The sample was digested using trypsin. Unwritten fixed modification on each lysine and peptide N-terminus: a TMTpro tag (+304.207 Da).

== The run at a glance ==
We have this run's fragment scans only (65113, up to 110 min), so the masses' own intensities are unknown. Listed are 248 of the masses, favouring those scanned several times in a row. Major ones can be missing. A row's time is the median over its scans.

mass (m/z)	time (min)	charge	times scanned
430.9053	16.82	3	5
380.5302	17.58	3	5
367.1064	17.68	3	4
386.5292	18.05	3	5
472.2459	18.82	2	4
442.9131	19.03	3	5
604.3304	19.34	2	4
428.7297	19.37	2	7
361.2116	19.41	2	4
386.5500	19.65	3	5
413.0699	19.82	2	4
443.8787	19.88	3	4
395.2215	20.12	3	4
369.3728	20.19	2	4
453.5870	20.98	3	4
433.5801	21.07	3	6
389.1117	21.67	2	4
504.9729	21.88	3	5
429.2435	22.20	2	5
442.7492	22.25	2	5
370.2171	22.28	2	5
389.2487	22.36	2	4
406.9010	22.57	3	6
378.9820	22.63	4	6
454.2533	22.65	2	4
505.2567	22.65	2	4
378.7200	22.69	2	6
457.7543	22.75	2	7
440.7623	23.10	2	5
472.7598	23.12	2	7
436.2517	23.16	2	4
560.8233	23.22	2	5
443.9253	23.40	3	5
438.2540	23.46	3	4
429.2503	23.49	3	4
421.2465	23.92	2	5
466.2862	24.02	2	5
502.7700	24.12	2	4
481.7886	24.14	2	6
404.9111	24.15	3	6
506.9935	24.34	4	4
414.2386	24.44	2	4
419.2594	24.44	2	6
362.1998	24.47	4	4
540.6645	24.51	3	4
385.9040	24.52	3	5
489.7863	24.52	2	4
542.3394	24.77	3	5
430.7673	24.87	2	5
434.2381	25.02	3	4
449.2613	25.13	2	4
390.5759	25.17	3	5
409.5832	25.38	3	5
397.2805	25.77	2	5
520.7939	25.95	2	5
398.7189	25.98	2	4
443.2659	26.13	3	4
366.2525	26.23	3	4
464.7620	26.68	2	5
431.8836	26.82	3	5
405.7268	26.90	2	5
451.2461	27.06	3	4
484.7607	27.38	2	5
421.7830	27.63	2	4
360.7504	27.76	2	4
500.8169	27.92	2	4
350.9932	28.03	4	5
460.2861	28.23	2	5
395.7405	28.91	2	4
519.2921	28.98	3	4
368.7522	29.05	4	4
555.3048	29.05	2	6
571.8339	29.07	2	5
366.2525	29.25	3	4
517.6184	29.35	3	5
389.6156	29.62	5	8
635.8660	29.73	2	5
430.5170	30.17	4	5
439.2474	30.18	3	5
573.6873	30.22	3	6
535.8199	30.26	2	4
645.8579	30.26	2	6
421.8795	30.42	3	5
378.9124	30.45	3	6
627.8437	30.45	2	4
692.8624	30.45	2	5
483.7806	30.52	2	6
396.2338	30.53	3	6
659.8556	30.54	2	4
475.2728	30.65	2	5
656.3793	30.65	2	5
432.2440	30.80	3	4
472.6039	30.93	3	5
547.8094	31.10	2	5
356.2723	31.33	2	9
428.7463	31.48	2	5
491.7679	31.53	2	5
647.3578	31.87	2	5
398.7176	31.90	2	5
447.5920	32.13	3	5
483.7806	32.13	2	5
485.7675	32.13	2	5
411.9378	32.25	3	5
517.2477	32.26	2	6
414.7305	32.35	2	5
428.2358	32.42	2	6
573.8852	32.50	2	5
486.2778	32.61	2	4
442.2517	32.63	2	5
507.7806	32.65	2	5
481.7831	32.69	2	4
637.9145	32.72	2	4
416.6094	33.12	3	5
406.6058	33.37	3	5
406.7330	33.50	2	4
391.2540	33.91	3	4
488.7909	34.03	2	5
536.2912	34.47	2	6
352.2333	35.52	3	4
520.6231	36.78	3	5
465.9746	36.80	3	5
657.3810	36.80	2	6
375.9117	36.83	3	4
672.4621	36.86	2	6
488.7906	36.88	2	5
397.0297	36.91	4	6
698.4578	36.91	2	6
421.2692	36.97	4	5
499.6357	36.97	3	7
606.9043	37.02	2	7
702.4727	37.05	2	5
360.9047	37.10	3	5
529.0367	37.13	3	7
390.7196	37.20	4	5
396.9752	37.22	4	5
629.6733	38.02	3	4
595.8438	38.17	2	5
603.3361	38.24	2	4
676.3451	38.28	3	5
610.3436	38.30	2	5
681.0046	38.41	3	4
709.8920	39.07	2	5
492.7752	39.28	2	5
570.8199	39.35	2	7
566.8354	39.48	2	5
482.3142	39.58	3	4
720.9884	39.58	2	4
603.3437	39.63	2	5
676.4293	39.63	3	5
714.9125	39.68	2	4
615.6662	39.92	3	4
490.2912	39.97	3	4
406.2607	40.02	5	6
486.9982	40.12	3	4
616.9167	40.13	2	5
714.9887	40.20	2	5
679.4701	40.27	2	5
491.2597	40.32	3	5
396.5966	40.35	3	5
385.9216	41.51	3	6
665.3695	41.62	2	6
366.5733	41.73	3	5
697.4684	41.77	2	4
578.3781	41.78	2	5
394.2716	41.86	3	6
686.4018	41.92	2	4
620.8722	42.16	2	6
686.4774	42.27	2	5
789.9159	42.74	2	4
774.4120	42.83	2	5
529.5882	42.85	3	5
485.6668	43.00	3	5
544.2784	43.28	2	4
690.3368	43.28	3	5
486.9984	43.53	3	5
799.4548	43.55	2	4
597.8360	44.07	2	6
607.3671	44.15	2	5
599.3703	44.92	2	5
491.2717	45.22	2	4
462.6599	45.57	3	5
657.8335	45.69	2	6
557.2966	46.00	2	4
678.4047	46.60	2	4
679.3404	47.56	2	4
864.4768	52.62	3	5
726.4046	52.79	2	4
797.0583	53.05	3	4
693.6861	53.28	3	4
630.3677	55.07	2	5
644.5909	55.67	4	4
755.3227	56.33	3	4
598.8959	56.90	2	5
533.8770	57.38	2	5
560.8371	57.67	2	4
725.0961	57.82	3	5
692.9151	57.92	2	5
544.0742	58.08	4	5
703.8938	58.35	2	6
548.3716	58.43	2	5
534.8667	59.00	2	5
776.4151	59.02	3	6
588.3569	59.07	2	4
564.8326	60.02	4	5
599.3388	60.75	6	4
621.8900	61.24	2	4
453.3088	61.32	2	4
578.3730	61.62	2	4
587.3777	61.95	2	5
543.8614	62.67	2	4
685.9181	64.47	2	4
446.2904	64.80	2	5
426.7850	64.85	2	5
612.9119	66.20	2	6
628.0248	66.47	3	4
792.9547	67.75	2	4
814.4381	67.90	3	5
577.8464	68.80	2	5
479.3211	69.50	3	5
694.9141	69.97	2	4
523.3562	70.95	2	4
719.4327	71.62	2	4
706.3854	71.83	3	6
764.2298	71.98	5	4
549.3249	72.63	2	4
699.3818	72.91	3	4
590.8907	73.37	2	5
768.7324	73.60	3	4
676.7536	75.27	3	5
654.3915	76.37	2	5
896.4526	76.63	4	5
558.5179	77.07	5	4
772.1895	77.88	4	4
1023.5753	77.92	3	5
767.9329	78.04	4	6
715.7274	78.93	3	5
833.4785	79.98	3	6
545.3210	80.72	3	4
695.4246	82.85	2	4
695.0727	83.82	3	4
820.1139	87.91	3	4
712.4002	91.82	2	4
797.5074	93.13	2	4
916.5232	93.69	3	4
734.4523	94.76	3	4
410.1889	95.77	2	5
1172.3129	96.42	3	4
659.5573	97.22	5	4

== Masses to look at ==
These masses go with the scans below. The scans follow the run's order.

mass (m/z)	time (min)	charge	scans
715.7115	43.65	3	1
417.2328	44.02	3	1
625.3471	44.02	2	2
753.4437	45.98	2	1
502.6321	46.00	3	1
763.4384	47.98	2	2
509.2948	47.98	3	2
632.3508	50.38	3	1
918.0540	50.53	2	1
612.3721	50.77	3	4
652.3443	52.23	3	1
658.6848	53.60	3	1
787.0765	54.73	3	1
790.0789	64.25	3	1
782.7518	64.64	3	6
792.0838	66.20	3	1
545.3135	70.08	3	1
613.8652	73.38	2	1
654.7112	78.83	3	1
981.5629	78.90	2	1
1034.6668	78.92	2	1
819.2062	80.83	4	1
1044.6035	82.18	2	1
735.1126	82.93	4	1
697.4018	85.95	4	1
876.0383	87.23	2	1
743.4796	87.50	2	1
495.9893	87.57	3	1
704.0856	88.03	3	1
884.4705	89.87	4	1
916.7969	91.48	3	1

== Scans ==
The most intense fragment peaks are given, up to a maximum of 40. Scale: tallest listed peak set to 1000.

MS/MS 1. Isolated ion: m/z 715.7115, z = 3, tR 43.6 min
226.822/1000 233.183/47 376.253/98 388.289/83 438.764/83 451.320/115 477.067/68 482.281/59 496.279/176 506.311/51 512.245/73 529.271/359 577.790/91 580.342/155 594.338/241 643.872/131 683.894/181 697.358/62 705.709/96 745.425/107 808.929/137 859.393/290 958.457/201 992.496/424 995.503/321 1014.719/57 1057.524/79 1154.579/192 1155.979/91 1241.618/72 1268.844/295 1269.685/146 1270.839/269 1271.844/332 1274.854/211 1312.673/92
Best match: GRDSLASPVVSNEPQER
Estimated confidence: 0.90
Interpreted peaks: b7++ 496.28, y4-NH3+ 512.25, y4+ 529.27, y10++ 577.79, b9++ 594.34, b10++ 643.87, b13++ 808.93, y7+ 859.39, y8+ 958.46, y9+ 1057.52, y10+ 1154.58, y11+ 1241.62

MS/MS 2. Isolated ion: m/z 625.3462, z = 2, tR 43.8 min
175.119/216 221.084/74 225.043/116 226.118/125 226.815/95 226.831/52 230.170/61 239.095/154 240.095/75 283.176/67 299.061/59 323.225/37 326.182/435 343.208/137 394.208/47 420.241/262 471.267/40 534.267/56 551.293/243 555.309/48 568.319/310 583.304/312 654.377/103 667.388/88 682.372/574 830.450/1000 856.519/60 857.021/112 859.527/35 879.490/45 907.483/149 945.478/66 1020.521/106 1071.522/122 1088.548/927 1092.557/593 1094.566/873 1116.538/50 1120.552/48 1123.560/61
Best match: DYVPQPAR
Estimated confidence: 0.99
Interpreted peaks: y1+ 175.12, internal PQ 226.12, y3-NH3+ 326.18, y3+ 343.21, internal PQPA 394.21, b1+ 420.24, y4+ 471.27, y5-NH3+ 551.29, a2+ 555.31, y5+ 568.32, b2+ 583.30, a3+ 654.38, y6+ 667.39, b3+ 682.37, y7+ 830.45, a5+ 879.49, b5+ 907.48

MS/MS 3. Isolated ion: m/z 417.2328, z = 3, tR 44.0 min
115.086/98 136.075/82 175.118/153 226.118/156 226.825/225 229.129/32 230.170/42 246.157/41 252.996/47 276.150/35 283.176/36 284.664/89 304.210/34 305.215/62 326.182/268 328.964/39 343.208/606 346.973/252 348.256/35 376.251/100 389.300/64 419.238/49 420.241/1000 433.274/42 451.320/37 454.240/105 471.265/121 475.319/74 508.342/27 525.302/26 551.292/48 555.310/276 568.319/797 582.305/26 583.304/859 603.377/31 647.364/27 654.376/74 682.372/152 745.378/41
Same neutral mass as scan 2, at another charge and at about the same time. Shared peaks include that scan's b1+, b2+, b3+, y1+, y3+, y4+ and y5+.
Best match: DYVPQPAR
Estimated confidence: 0.99
Interpreted peaks: immonium Y 136.08, y1+ 175.12, internal PQ 226.12, y2-NH3+ 229.13, y2+ 246.16, y5-NH3++ 276.15, y5++ 284.66, whole tag 305.22, y3-NH3+ 326.18, y3+ 343.21, b1+ 420.24, y4-NH3+ 454.24, y4+ 471.27, y5-NH3+ 551.29, a2+ 555.31, y5+ 568.32, b2+ 583.30, a3+ 654.38, b3+ 682.37

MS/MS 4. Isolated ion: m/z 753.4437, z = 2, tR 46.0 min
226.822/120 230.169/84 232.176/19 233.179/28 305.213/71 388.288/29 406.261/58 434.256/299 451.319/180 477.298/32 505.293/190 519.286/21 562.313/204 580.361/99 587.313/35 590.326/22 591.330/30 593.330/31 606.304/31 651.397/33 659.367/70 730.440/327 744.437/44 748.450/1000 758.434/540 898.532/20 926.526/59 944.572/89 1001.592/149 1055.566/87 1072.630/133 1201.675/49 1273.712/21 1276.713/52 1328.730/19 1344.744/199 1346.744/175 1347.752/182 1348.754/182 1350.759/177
Best match: EAGPVPAEK
Estimated confidence: 0.99
Interpreted peaks: whole tag 305.21, a1+ 406.26, b1+ 434.26, y1+ 451.32, a2+ 477.30, b2+ 505.29, b3+ 562.31, y2+ 580.36, y3+ 651.40, b4+ 659.37, y4-H2O+ 730.44, precursor-H2O++ 744.44, y4+ 748.45, b5+ 758.43, a7+ 898.53, b7+ 926.53, y6+ 944.57, y7+ 1001.59, b8+ 1055.57, y8+ 1072.63

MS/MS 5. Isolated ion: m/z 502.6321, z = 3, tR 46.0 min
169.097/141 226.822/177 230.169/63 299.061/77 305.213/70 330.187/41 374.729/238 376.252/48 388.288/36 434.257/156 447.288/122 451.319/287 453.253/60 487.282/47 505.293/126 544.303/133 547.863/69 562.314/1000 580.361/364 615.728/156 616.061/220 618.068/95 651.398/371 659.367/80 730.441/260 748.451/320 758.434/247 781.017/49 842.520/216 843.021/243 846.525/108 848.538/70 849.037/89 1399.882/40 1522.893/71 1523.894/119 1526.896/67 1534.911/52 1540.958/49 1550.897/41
Same neutral mass as scan 4, at another charge and at about the same time. The peaks in common include that scan's b2+, b3+, b4+, b5+, y1+, y2+, y3+ and y4+.
Best match: EAGPVPAEK
Estimated confidence: 0.99
Interpreted peaks: internal PA 169.10, whole tag 305.21, y4++ 374.73, b1+ 434.26, y1+ 451.32, b2-H2O+ 487.28, b2+ 505.29, b3-H2O+ 544.30, b3+ 562.31, y2+ 580.36, y3+ 651.40, b4+ 659.37, y4-H2O+ 730.44, y4+ 748.45, b5+ 758.43

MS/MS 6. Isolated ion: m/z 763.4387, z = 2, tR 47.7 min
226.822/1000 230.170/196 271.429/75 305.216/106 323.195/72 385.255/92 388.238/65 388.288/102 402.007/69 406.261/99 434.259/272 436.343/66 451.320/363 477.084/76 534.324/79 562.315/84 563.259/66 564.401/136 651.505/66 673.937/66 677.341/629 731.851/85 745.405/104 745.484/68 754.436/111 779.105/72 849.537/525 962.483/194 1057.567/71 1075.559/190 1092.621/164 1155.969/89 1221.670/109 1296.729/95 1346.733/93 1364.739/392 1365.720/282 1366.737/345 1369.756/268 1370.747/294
Best match: EGADSPTLK
Estimated confidence: 0.95
Interpreted peaks: whole tag 305.22, a1+ 406.26, b1+ 434.26, y1+ 451.32, a3+ 534.32, b3+ 562.32, y2+ 564.40, b4+ 677.34, y4-NH3+ 745.48, precursor-H2O++ 754.44, y5+ 849.54, b7+ 962.48, b8+ 1075.56, y8+ 1092.62

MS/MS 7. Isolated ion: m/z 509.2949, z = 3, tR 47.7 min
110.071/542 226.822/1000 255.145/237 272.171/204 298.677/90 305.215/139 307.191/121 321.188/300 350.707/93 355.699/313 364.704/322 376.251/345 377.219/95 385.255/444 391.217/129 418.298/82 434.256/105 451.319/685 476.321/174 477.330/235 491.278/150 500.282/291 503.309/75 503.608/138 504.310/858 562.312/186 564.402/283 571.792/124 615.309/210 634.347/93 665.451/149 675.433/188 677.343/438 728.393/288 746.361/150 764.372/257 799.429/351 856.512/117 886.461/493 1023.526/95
Same neutral mass as scan 6, at another charge and at about the same time. Recurring here: scan 6's b1+, b3+, b4+, y1+ and y2+.
Best match: EGADSPTLK
Estimated confidence: 0.99
Interpreted peaks: whole tag 305.22, b1+ 434.26, y1+ 451.32, b2+ 491.28, b3+ 562.31, y2+ 564.40, y3+ 665.45, b4+ 677.34, b5-H2O+ 746.36, b5+ 764.37
Probably co-isolated: AQHSALDDIPR [z=3] - y2+ 272.17, y3+ 385.26, y4+ 500.28, b2+ 504.31, y5+ 615.31, y6+ 728.39, y7+ 799.43, y8+ 886.46, y9+ 1023.53

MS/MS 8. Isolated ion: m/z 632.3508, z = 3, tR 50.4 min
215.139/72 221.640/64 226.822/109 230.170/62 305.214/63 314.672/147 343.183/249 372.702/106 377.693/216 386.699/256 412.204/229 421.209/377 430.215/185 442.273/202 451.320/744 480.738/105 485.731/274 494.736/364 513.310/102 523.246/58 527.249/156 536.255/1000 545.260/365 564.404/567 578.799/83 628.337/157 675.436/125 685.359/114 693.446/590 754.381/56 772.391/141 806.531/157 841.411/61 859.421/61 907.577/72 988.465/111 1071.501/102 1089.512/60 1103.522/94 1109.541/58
Best match: HADGSSETIELK
Estimated confidence: 0.99
Interpreted peaks: internal TI 215.14, b1++ 221.64, whole tag 305.21, b3++ 314.67, b4++ 343.18, b5-H2O++ 377.69, b5++ 386.70, b6-H2O++ 421.21, b6++ 430.22, b1+ 442.27, y1+ 451.32, b7-H2O++ 485.73, b7++ 494.74, b2+ 513.31, b8-H2O++ 536.26, b8++ 545.26, y2+ 564.40, b3+ 628.34, y3-H2O+ 675.44, b4+ 685.36, y3+ 693.45, b5-H2O+ 754.38, b5+ 772.39, y4+ 806.53, b6-H2O+ 841.41, b6+ 859.42, y5+ 907.58, b7+ 988.47, b8-H2O+ 1071.50, b8+ 1089.51

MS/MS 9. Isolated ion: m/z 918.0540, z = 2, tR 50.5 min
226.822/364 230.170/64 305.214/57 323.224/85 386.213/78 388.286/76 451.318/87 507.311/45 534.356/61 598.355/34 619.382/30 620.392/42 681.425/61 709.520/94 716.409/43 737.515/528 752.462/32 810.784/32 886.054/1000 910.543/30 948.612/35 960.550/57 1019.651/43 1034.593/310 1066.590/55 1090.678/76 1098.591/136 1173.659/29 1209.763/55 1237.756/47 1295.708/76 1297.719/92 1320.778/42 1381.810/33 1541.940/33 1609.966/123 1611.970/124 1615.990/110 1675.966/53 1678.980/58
Best match: KPNAAFM(ox)K
Estimated confidence: 0.99
Interpreted peaks: whole tag 305.21, y1+ 451.32, y2-CH4SO+ 534.36, y2+ 598.36, b6++ 619.38, y3-CH4SO+ 681.43, a1+ 709.52, b1+ 737.52, y4-CH4SO+ 752.46, precursor-CH4SO++ 886.05, b3+ 948.61, b4+ 1019.65, y7-CH4SO+ 1034.59, b5+ 1090.68, y7+ 1098.59, a6+ 1209.76, b6+ 1237.76

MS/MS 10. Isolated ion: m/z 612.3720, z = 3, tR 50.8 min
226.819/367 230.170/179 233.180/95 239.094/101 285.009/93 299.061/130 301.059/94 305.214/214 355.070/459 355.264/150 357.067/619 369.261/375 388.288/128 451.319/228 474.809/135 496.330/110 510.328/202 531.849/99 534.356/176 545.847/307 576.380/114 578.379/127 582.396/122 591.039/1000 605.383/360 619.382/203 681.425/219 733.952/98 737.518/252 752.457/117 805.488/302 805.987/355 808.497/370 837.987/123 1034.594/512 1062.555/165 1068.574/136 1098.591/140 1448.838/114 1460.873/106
Same neutral mass as scan 9, in a different charge state and at about the same time. Shared peaks include scan 9's b1+, b6++, y1+ and y7+.
Best match: KPNAAFM(ox)K
Estimated confidence: 0.99
Interpreted peaks: whole tag 305.21, b1++ 369.26, y1+ 451.32, b3++ 474.81, b4++ 510.33, y2-CH4SO+ 534.36, b5++ 545.85, precursor-CH4SO+++ 591.04, b6++ 619.38, y3-CH4SO+ 681.43, b1+ 737.52, y4-CH4SO+ 752.46, y7-CH4SO+ 1034.59, y7+ 1098.59

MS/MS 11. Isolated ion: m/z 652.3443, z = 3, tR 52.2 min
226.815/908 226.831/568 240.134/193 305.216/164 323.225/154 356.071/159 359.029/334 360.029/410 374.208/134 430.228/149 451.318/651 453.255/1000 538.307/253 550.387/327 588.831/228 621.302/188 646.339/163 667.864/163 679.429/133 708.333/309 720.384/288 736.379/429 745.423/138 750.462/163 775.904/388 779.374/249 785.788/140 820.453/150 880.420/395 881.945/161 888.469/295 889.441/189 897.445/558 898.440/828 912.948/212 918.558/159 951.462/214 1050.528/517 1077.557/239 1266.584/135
Best match: IRDTDVATASSEMVR
Estimated confidence: 0.99
Interpreted peaks: whole tag 305.22, b5++ 453.26, b7++ 538.31, b8++ 588.83, y5+ 621.30, precursor-H2O+++ 646.34, b10++ 667.86, y6+ 708.33, b12++ 775.90, y7+ 779.37, y8+ 880.42, b14-H2O++ 881.95, b5-NH3+ 888.47, y9+ 951.46, y10+ 1050.53, y12+ 1266.58

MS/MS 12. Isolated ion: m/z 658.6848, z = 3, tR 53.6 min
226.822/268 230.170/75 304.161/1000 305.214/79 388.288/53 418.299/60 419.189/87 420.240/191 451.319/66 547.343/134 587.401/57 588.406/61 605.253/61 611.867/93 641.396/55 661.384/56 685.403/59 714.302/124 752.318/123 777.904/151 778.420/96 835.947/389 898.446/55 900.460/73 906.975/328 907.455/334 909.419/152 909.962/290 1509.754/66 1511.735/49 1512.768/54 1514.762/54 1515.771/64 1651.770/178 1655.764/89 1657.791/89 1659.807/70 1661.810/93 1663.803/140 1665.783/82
Best match: DLQKEFGEDER
Estimated confidence: 0.99
Interpreted peaks: y2+ 304.16, whole tag 305.21, y3+ 419.19, b1+ 420.24, b4++ 547.34, y5+ 605.25, b5++ 611.87, b3+ 661.38, b6++ 685.40, y6+ 752.32, y10++ 777.90, b8++ 778.42, b9++ 835.95, b10++ 900.46

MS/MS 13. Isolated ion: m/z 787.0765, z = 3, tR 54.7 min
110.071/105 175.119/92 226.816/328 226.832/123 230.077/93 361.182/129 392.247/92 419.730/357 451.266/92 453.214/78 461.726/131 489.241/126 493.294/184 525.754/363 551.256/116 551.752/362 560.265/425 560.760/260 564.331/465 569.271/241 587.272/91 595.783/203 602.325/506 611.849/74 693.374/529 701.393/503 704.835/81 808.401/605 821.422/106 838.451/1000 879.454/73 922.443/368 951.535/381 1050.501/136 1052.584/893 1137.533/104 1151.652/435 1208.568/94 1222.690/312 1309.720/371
Best match: STAEDNQSAVTIHVLQGER
Estimated confidence: 0.99
Interpreted peaks: immonium H 110.07, y1+ 175.12, internal DN 230.08, y3+ 361.18, b1+ 392.25, y7++ 419.73, internal VTIH 451.27, y4+ 489.24, b2+ 493.29, b3+ 564.33, y5+ 602.33, y11++ 611.85, b4+ 693.37, y6+ 701.39, b5+ 808.40, y7-NH3+ 821.42, y7+ 838.45, b14++ 879.45, b6+ 922.44, y8+ 951.54, b7+ 1050.50, y9+ 1052.58, b8+ 1137.53, y10+ 1151.65, b9+ 1208.57, y11+ 1222.69, y12+ 1309.72

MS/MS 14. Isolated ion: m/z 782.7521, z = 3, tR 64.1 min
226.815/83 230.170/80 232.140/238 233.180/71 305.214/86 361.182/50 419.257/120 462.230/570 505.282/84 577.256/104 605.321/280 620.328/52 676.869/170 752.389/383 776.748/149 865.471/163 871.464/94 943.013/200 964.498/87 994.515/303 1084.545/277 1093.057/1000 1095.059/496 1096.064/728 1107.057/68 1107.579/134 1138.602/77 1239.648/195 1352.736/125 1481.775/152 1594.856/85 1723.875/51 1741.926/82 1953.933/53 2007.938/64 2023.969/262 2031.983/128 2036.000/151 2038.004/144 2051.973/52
Best match: NGEFIEITEKDTEGR
Estimated confidence: 0.99
Interpreted peaks: y2+ 232.14, whole tag 305.21, y3+ 361.18, b1+ 419.26, y4+ 462.23, y6++ 505.28, y5+ 577.26, b3+ 605.32, y8++ 620.33, y9++ 676.87, b4+ 752.39, precursor-H2O+++ 776.75, b5+ 865.47, y12++ 871.46, b11++ 943.01, y14++ 964.50, b6+ 994.52, y7+ 1138.60, y8+ 1239.65, y9+ 1352.74, y10+ 1481.78, y11+ 1594.86, y12+ 1741.93

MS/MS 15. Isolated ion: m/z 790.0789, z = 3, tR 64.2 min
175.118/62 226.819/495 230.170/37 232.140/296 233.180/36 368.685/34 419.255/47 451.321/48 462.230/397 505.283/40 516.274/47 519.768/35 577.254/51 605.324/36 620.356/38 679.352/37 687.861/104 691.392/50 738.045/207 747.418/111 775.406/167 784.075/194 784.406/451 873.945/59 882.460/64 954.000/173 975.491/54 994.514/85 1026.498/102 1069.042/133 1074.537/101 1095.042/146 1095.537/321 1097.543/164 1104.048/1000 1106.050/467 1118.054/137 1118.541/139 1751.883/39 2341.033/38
Relative to scan 14, the neutral mass is about 21.98 Da heavier. Recurring here: scan 14's b1+, b3+, b6+, y2+, y4+, y5+ and y6++. Shifted by that mass, divided by the ion's charge: scan 14's b11++ to 954.00, y9++ to 687.86, y12++ to 882.46, y14++ to 975.49.
Best match: NGEFIEITEKDTEGR with a sodium ion in place of a proton (+21.982 Da); the site is not settled
Estimated confidence: 0.90
Interpreted peaks: y1+ 175.12, y2+ 232.14, b1+ 419.26, y4+ 462.23, y6++ 505.28, y5+ 577.25, b3+ 605.32, y9-NH3++ 679.35, y9++ 687.86, precursor-H2O+++ 784.08, precursor-NH3+++ 784.41, y12-NH3++ 873.95, y12++ 882.46, b11++ 954.00, y14++ 975.49, b6+ 994.51, b13++ 1069.04, b14++ 1097.54

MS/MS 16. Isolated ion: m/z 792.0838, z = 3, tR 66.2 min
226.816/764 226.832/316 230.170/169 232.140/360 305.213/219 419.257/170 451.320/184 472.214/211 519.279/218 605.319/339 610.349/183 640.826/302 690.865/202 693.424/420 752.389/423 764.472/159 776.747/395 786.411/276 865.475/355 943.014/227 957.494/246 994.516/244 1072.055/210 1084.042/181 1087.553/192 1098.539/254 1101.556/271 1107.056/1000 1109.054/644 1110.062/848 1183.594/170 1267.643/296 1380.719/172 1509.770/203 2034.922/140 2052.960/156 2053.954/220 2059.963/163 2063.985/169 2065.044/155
Against scan 14, the neutral mass is about 28.00 Da heavier. The peaks in common include scan 14's b1+, b3+, b4+, b5+, b6+, b11++ and y2+. Shifted by that mass, divided by the ion's charge: that scan's y6++ to 519.28, y8+ to 1267.64, y9+ to 1380.72, y9++ to 690.87, y10+ to 1509.77.
Best match: NGEFIEITEKDT(fo)EGR
Estimated confidence: 0.85
Interpreted peaks: y2+ 232.14, whole tag 305.21, b1+ 419.26, y4-H2O+ 472.21, y6++ 519.28, b3+ 605.32, y9++ 690.87, b4+ 752.39, precursor-NH3+++ 786.41, b5+ 865.48, b11++ 943.01, b6+ 994.52, b13++ 1072.06, y8+ 1267.64, y9+ 1380.72, y10+ 1509.77

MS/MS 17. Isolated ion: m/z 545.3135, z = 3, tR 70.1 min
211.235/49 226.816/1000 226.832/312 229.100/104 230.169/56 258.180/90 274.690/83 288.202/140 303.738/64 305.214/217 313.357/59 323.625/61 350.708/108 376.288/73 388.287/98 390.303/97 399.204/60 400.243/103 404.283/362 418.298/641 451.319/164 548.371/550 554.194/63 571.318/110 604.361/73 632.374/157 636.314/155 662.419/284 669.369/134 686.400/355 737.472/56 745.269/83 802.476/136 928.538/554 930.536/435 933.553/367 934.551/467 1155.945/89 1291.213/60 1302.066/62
Best match: IPFM(ox)NYPK
Estimated confidence: 0.60
Also possible: LPFM(ox)NYPK (0.35)
I/L variants: identical fragment masses.
Interpreted peaks for the leading candidate: y2++ 274.69, whole tag 305.21, a1+ 390.30, b1+ 418.30, y1+ 451.32, y2+ 548.37, b3+ 662.42

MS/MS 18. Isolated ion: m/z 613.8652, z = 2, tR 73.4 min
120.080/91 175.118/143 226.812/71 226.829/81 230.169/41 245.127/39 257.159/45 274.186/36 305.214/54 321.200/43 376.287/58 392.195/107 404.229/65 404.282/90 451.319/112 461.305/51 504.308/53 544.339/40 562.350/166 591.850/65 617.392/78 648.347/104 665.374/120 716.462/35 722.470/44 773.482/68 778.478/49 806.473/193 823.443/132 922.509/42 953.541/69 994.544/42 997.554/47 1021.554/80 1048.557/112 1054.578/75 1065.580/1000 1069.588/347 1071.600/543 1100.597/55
Best match: VGTPFFVR
Estimated confidence: 0.99
Interpreted peaks: immonium F 120.08, y1+ 175.12, y2-NH3+ 257.16, y2+ 274.19, whole tag 305.21, a1+ 376.29, internal PFF 392.20, y3-NH3+ 404.23, b1+ 404.28, b2+ 461.31, b3-H2O+ 544.34, b3+ 562.35, y5-NH3+ 648.35, y5+ 665.37, a5+ 778.48, b5+ 806.47, y7+ 823.44, b6+ 953.54

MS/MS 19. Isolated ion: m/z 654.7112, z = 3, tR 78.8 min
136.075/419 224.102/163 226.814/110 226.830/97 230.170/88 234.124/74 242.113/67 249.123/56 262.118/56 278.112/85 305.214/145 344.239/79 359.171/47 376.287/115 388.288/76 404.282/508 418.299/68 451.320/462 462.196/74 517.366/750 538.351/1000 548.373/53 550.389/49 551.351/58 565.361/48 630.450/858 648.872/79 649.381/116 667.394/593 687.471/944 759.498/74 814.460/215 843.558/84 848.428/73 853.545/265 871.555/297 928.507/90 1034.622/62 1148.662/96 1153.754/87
Best match: VLLGPSYNFESK
Estimated confidence: 0.99
Interpreted peaks: immonium Y 136.08, internal GPS-H2O 224.10, internal NF-CO 234.12, internal GPS 242.11, internal NF 262.12, internal YN 278.11, whole tag 305.21, a1+ 376.29, b1+ 404.28, y1+ 451.32, internal PSYN 462.20, b2+ 517.37, y2+ 538.35, b3+ 630.45, y3-H2O+ 649.38, y3+ 667.39, b4+ 687.47, y4+ 814.46, a6+ 843.56, b6-H2O+ 853.55, b6+ 871.56, y5+ 928.51, b7+ 1034.62, b8+ 1148.66

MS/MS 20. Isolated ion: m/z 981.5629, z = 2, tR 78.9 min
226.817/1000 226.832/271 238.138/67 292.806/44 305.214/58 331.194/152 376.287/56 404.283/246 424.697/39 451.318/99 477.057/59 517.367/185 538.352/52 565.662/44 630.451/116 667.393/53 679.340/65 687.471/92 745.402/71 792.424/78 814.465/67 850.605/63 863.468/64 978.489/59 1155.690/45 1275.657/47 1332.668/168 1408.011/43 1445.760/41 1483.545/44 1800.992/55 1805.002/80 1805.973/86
Same neutral mass as scan 19, at another charge and at about the same time. Recurring here: that scan's b1+, b2+, b3+, b4+, y1+, y2+, y3+ and y4+.
Best match: VLLGPSYNFESK
Estimated confidence: 0.99
Interpreted peaks: whole tag 305.21, a1+ 376.29, b1+ 404.28, y1+ 451.32, b2+ 517.37, y2+ 538.35, b3+ 630.45, y3+ 667.39, b4+ 687.47, y4+ 814.47, y8+ 1275.66, y9+ 1332.67, y10+ 1445.76

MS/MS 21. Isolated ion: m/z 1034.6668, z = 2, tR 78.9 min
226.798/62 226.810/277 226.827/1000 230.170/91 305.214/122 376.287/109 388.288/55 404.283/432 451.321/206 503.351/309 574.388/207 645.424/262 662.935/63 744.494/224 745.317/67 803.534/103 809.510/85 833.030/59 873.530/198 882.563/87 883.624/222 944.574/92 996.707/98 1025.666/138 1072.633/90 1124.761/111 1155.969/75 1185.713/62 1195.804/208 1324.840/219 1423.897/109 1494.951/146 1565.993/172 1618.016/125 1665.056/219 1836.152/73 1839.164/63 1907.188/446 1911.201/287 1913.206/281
Best match: VVAAVEAQLKK
Estimated confidence: 0.99
Interpreted peaks: whole tag 305.21, a1+ 376.29, b1+ 404.28, y1+ 451.32, b2+ 503.35, b3+ 574.39, b4+ 645.42, b5+ 744.49, b10++ 809.51, y10++ 833.03, b6+ 873.53, y2+ 883.62, b7+ 944.57, y3+ 996.71, precursor-H2O++ 1025.67, b8+ 1072.63, y4+ 1124.76, b9+ 1185.71, y5+ 1195.80, y6+ 1324.84, y7+ 1423.90, y8+ 1494.95, y9+ 1565.99, b10+ 1618.02, y10+ 1665.06

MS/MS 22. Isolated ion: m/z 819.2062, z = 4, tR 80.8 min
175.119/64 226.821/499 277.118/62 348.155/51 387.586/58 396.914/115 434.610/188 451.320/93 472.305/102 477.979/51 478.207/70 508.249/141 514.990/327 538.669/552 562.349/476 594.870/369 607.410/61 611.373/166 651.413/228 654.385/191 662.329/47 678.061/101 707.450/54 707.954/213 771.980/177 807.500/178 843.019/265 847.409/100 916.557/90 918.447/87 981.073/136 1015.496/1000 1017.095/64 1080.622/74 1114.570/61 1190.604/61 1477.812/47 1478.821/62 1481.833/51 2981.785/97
Best match: KLNSHILQAAFEAQVPAGQALGMDR
Estimated confidence: 0.99
Interpreted peaks: y1+ 175.12, internal FE 277.12, internal AFE 348.16, b5+++ 396.91, b6+++ 434.61, b7+++ 472.31, y4+ 478.21, y10++ 508.25, b8+++ 514.99, b9+++ 538.67, b10+++ 562.35, b5++ 594.87, b11+++ 611.37, b6++ 651.41, b12+++ 654.39, y6+ 662.33, b13+++ 678.06, b7++ 707.95, b8++ 771.98, b9++ 807.50, b10++ 843.02, y8+ 847.41, b11++ 916.56, y9+ 918.45, b12++ 981.07, y10+ 1015.50, b14++ 1080.62, y11+ 1114.57

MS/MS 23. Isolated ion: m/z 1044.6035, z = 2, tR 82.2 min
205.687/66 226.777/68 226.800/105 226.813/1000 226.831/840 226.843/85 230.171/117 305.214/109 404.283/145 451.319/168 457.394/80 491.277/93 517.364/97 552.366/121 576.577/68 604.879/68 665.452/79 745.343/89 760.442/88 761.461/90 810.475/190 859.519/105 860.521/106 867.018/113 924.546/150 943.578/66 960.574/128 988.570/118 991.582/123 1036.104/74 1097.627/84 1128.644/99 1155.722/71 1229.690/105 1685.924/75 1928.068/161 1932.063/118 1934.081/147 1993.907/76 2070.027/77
Best match: VLNEVTHYYLTK
Estimated confidence: 0.99
Interpreted peaks: whole tag 305.21, b1+ 404.28, y1+ 451.32, b2+ 517.36, y2+ 552.37, y3+ 665.45, b4+ 760.44, b5+ 859.52, b5+ isotope 860.52, b6+ 960.57, y5+ 991.58, precursor-NH3++ 1036.10, b7+ 1097.63, y6+ 1128.64, y7+ 1229.69

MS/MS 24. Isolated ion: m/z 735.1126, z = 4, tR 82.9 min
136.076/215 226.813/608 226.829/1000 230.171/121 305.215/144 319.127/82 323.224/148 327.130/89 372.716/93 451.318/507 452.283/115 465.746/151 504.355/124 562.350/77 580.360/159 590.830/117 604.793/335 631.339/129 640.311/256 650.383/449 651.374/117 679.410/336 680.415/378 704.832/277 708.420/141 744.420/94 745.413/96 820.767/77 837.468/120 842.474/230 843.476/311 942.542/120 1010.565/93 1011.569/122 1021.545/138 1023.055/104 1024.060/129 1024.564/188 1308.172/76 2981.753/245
Best match: none found

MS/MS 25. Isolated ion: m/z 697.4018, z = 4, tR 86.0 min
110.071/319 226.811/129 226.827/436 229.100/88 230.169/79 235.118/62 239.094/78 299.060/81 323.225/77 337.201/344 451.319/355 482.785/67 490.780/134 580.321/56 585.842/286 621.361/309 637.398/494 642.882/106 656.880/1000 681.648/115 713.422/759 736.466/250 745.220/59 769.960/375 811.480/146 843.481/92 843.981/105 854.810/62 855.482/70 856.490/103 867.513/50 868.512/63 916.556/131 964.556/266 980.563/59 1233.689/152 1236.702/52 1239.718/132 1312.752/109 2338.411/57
Best match: RPDIVGLDAAILM(ox)HPMVWK
Estimated confidence: 0.90
Interpreted peaks: immonium H 110.07, internal PM 229.10, internal HP 235.12, b3++ 337.20, y1+ 451.32, y5++ 482.79, b8++ 585.84, b9++ 621.36, y2+ 637.40, b10++ 656.88, b11++ 713.42, y3+ 736.47, b12++ 769.96, b13++ 843.48, b13++ isotope 843.98, y4+ 867.51, b5-NH3+ 868.51, y5+ 964.56, b10+ 1312.75

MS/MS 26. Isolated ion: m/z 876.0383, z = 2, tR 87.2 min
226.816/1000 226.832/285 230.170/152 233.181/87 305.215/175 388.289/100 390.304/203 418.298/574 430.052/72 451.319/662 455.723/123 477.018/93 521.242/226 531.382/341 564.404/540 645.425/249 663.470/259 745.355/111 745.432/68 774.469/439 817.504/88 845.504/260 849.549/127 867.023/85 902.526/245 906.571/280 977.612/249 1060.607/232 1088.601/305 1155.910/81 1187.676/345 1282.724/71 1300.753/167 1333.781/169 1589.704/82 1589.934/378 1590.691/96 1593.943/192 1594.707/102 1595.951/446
Best match: LLNEAGWVLK
Estimated confidence: 0.99
Interpreted peaks: whole tag 305.22, a1+ 390.30, b1+ 418.30, y1+ 451.32, b2+ 531.38, y2+ 564.40, b3+ 645.43, y3+ 663.47, b4+ 774.47, a5+ 817.50, b5+ 845.50, y4+ 849.55, b6+ 902.53, y5+ 906.57, y6+ 977.61, a7+ 1060.61, b7+ 1088.60, b8+ 1187.68, b9+ 1300.75, y9+ 1333.78

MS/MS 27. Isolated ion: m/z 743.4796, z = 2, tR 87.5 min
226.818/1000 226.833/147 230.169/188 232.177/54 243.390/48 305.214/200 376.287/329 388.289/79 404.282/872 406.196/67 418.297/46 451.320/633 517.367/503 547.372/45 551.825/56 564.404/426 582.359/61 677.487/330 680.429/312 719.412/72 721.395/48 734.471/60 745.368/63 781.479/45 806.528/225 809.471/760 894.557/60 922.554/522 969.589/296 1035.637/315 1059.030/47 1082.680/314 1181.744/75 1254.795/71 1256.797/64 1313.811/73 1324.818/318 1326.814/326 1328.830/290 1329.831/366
Best match: VLYEILK
Estimated confidence: 0.99
Interpreted peaks: whole tag 305.21, a1+ 376.29, b1+ 404.28, internal LYE 406.20, y1+ 451.32, b2+ 517.37, y2-NH3+ 547.37, y2+ 564.40, y3+ 677.49, b3+ 680.43, precursor-H2O++ 734.47, a4+ 781.48, y4+ 806.53, b4+ 809.47, a5+ 894.56, b5+ 922.55, y5+ 969.59, b6+ 1035.64, y6+ 1082.68

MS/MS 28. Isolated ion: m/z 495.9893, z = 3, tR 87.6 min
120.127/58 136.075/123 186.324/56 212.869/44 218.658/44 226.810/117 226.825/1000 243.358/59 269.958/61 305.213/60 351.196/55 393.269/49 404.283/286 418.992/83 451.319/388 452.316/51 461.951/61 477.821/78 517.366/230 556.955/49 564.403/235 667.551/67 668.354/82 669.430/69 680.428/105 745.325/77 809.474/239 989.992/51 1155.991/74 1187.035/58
The same neutral mass as scan 27, at another charge and at about the same time. Recurring here: that scan's b1+, b2+, b3+, b4+, y1+ and y2+.
Best match: VLYEILK
Estimated confidence: 0.99
Interpreted peaks: immonium Y 136.08, whole tag 305.21, b1+ 404.28, y1+ 451.32, b2+ 517.37, y2+ 564.40, b3+ 680.43, b4+ 809.47

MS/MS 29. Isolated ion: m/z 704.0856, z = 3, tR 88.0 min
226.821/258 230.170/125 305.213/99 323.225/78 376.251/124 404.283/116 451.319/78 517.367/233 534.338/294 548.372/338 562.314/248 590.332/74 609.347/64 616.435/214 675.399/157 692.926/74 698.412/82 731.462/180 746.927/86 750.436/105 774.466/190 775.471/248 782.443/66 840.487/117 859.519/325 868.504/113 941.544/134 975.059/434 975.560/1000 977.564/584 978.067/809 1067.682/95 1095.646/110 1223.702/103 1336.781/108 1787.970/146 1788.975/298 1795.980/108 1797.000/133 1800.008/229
Best match: no confident match

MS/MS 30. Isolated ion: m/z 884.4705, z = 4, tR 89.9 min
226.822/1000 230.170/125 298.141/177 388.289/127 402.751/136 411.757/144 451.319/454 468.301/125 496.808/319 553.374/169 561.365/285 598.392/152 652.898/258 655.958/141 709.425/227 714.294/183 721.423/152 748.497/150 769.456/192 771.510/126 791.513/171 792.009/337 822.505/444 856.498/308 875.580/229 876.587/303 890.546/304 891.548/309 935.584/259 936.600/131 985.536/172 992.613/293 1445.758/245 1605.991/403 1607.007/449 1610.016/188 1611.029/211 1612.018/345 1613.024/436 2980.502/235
Best match: FLGSLIGVNVAPEASEEAPVTYESGNFK isolated at M+1
Estimated confidence: 0.90
Interpreted peaks: internal APE 298.14, y1+ 451.32, y2+ 598.39, b4+ 709.43, y4+ 769.46, b5+ 822.51, y5+ 856.50, b6+ 935.58, y6+ 985.54, b7+ 992.61, y10+ 1445.76

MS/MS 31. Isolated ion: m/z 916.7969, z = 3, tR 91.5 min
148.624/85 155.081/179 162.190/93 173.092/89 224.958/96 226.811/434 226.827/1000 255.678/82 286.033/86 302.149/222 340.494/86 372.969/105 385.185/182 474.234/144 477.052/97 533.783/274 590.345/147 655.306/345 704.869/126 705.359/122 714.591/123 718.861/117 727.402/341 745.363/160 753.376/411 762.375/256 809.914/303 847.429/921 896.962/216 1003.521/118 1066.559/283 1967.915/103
Best match: LGDHPQNPSWSLGVLGMPGFTAY
Estimated confidence: 0.90
Interpreted peaks: internal PG 155.08, internal TA 173.09, internal PGF 302.15, internal SWSL 474.23, b7++ 533.78, b3+ 590.35, y6+ 655.31, b10++ 718.86, b4+ 727.40, b11-H2O++ 753.38, b11++ 762.38, b12-H2O++ 809.91, b13++ 847.43, b14++ 896.96, b7+ 1066.56

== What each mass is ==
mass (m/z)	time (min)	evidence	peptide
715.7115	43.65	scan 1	GRDSLASPVVSNEPQER
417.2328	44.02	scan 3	DYVPQPAR
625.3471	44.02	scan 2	DYVPQPAR
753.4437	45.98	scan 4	EAGPVPAEK
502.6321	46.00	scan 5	EAGPVPAEK
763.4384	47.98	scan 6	EGADSPTLK
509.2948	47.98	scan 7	EGADSPTLK
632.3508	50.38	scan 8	HADGSSETIELK
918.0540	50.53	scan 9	KPNAAFM(ox)K
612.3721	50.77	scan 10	KPNAAFM(ox)K
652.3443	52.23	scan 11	IRDTDVATASSEMVR
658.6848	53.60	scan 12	DLQKEFGEDER
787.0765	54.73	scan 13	STAEDNQSAVTIHVLQGER
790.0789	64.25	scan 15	NGEFIEITEKDTEGR + a sodium ion in place of a proton (+21.982 Da) (site open)
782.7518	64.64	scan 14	NGEFIEITEKDTEGR
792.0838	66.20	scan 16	NGEFIEITEKDT(fo)EGR
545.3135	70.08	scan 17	IPFM(ox)NYPK (I or L uncertain)
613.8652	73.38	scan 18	VGTPFFVR
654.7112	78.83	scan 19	VLLGPSYNFESK
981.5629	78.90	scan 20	VLLGPSYNFESK
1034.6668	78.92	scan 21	VVAAVEAQLKK
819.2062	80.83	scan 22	KLNSHILQAAFEAQVPAGQALGMDR
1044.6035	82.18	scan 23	VLNEVTHYYLTK
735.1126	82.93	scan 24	unassigned
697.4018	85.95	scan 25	RPDIVGLDAAILM(ox)HPMVWK
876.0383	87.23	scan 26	LLNEAGWVLK
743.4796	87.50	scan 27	VLYEILK
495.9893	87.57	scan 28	VLYEILK
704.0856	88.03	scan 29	unassigned
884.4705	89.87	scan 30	FLGSLIGVNVAPEASEEAPVTYESGNFK isolated at M+1
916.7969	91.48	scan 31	LGDHPQNPSWSLGVLGMPGFTAY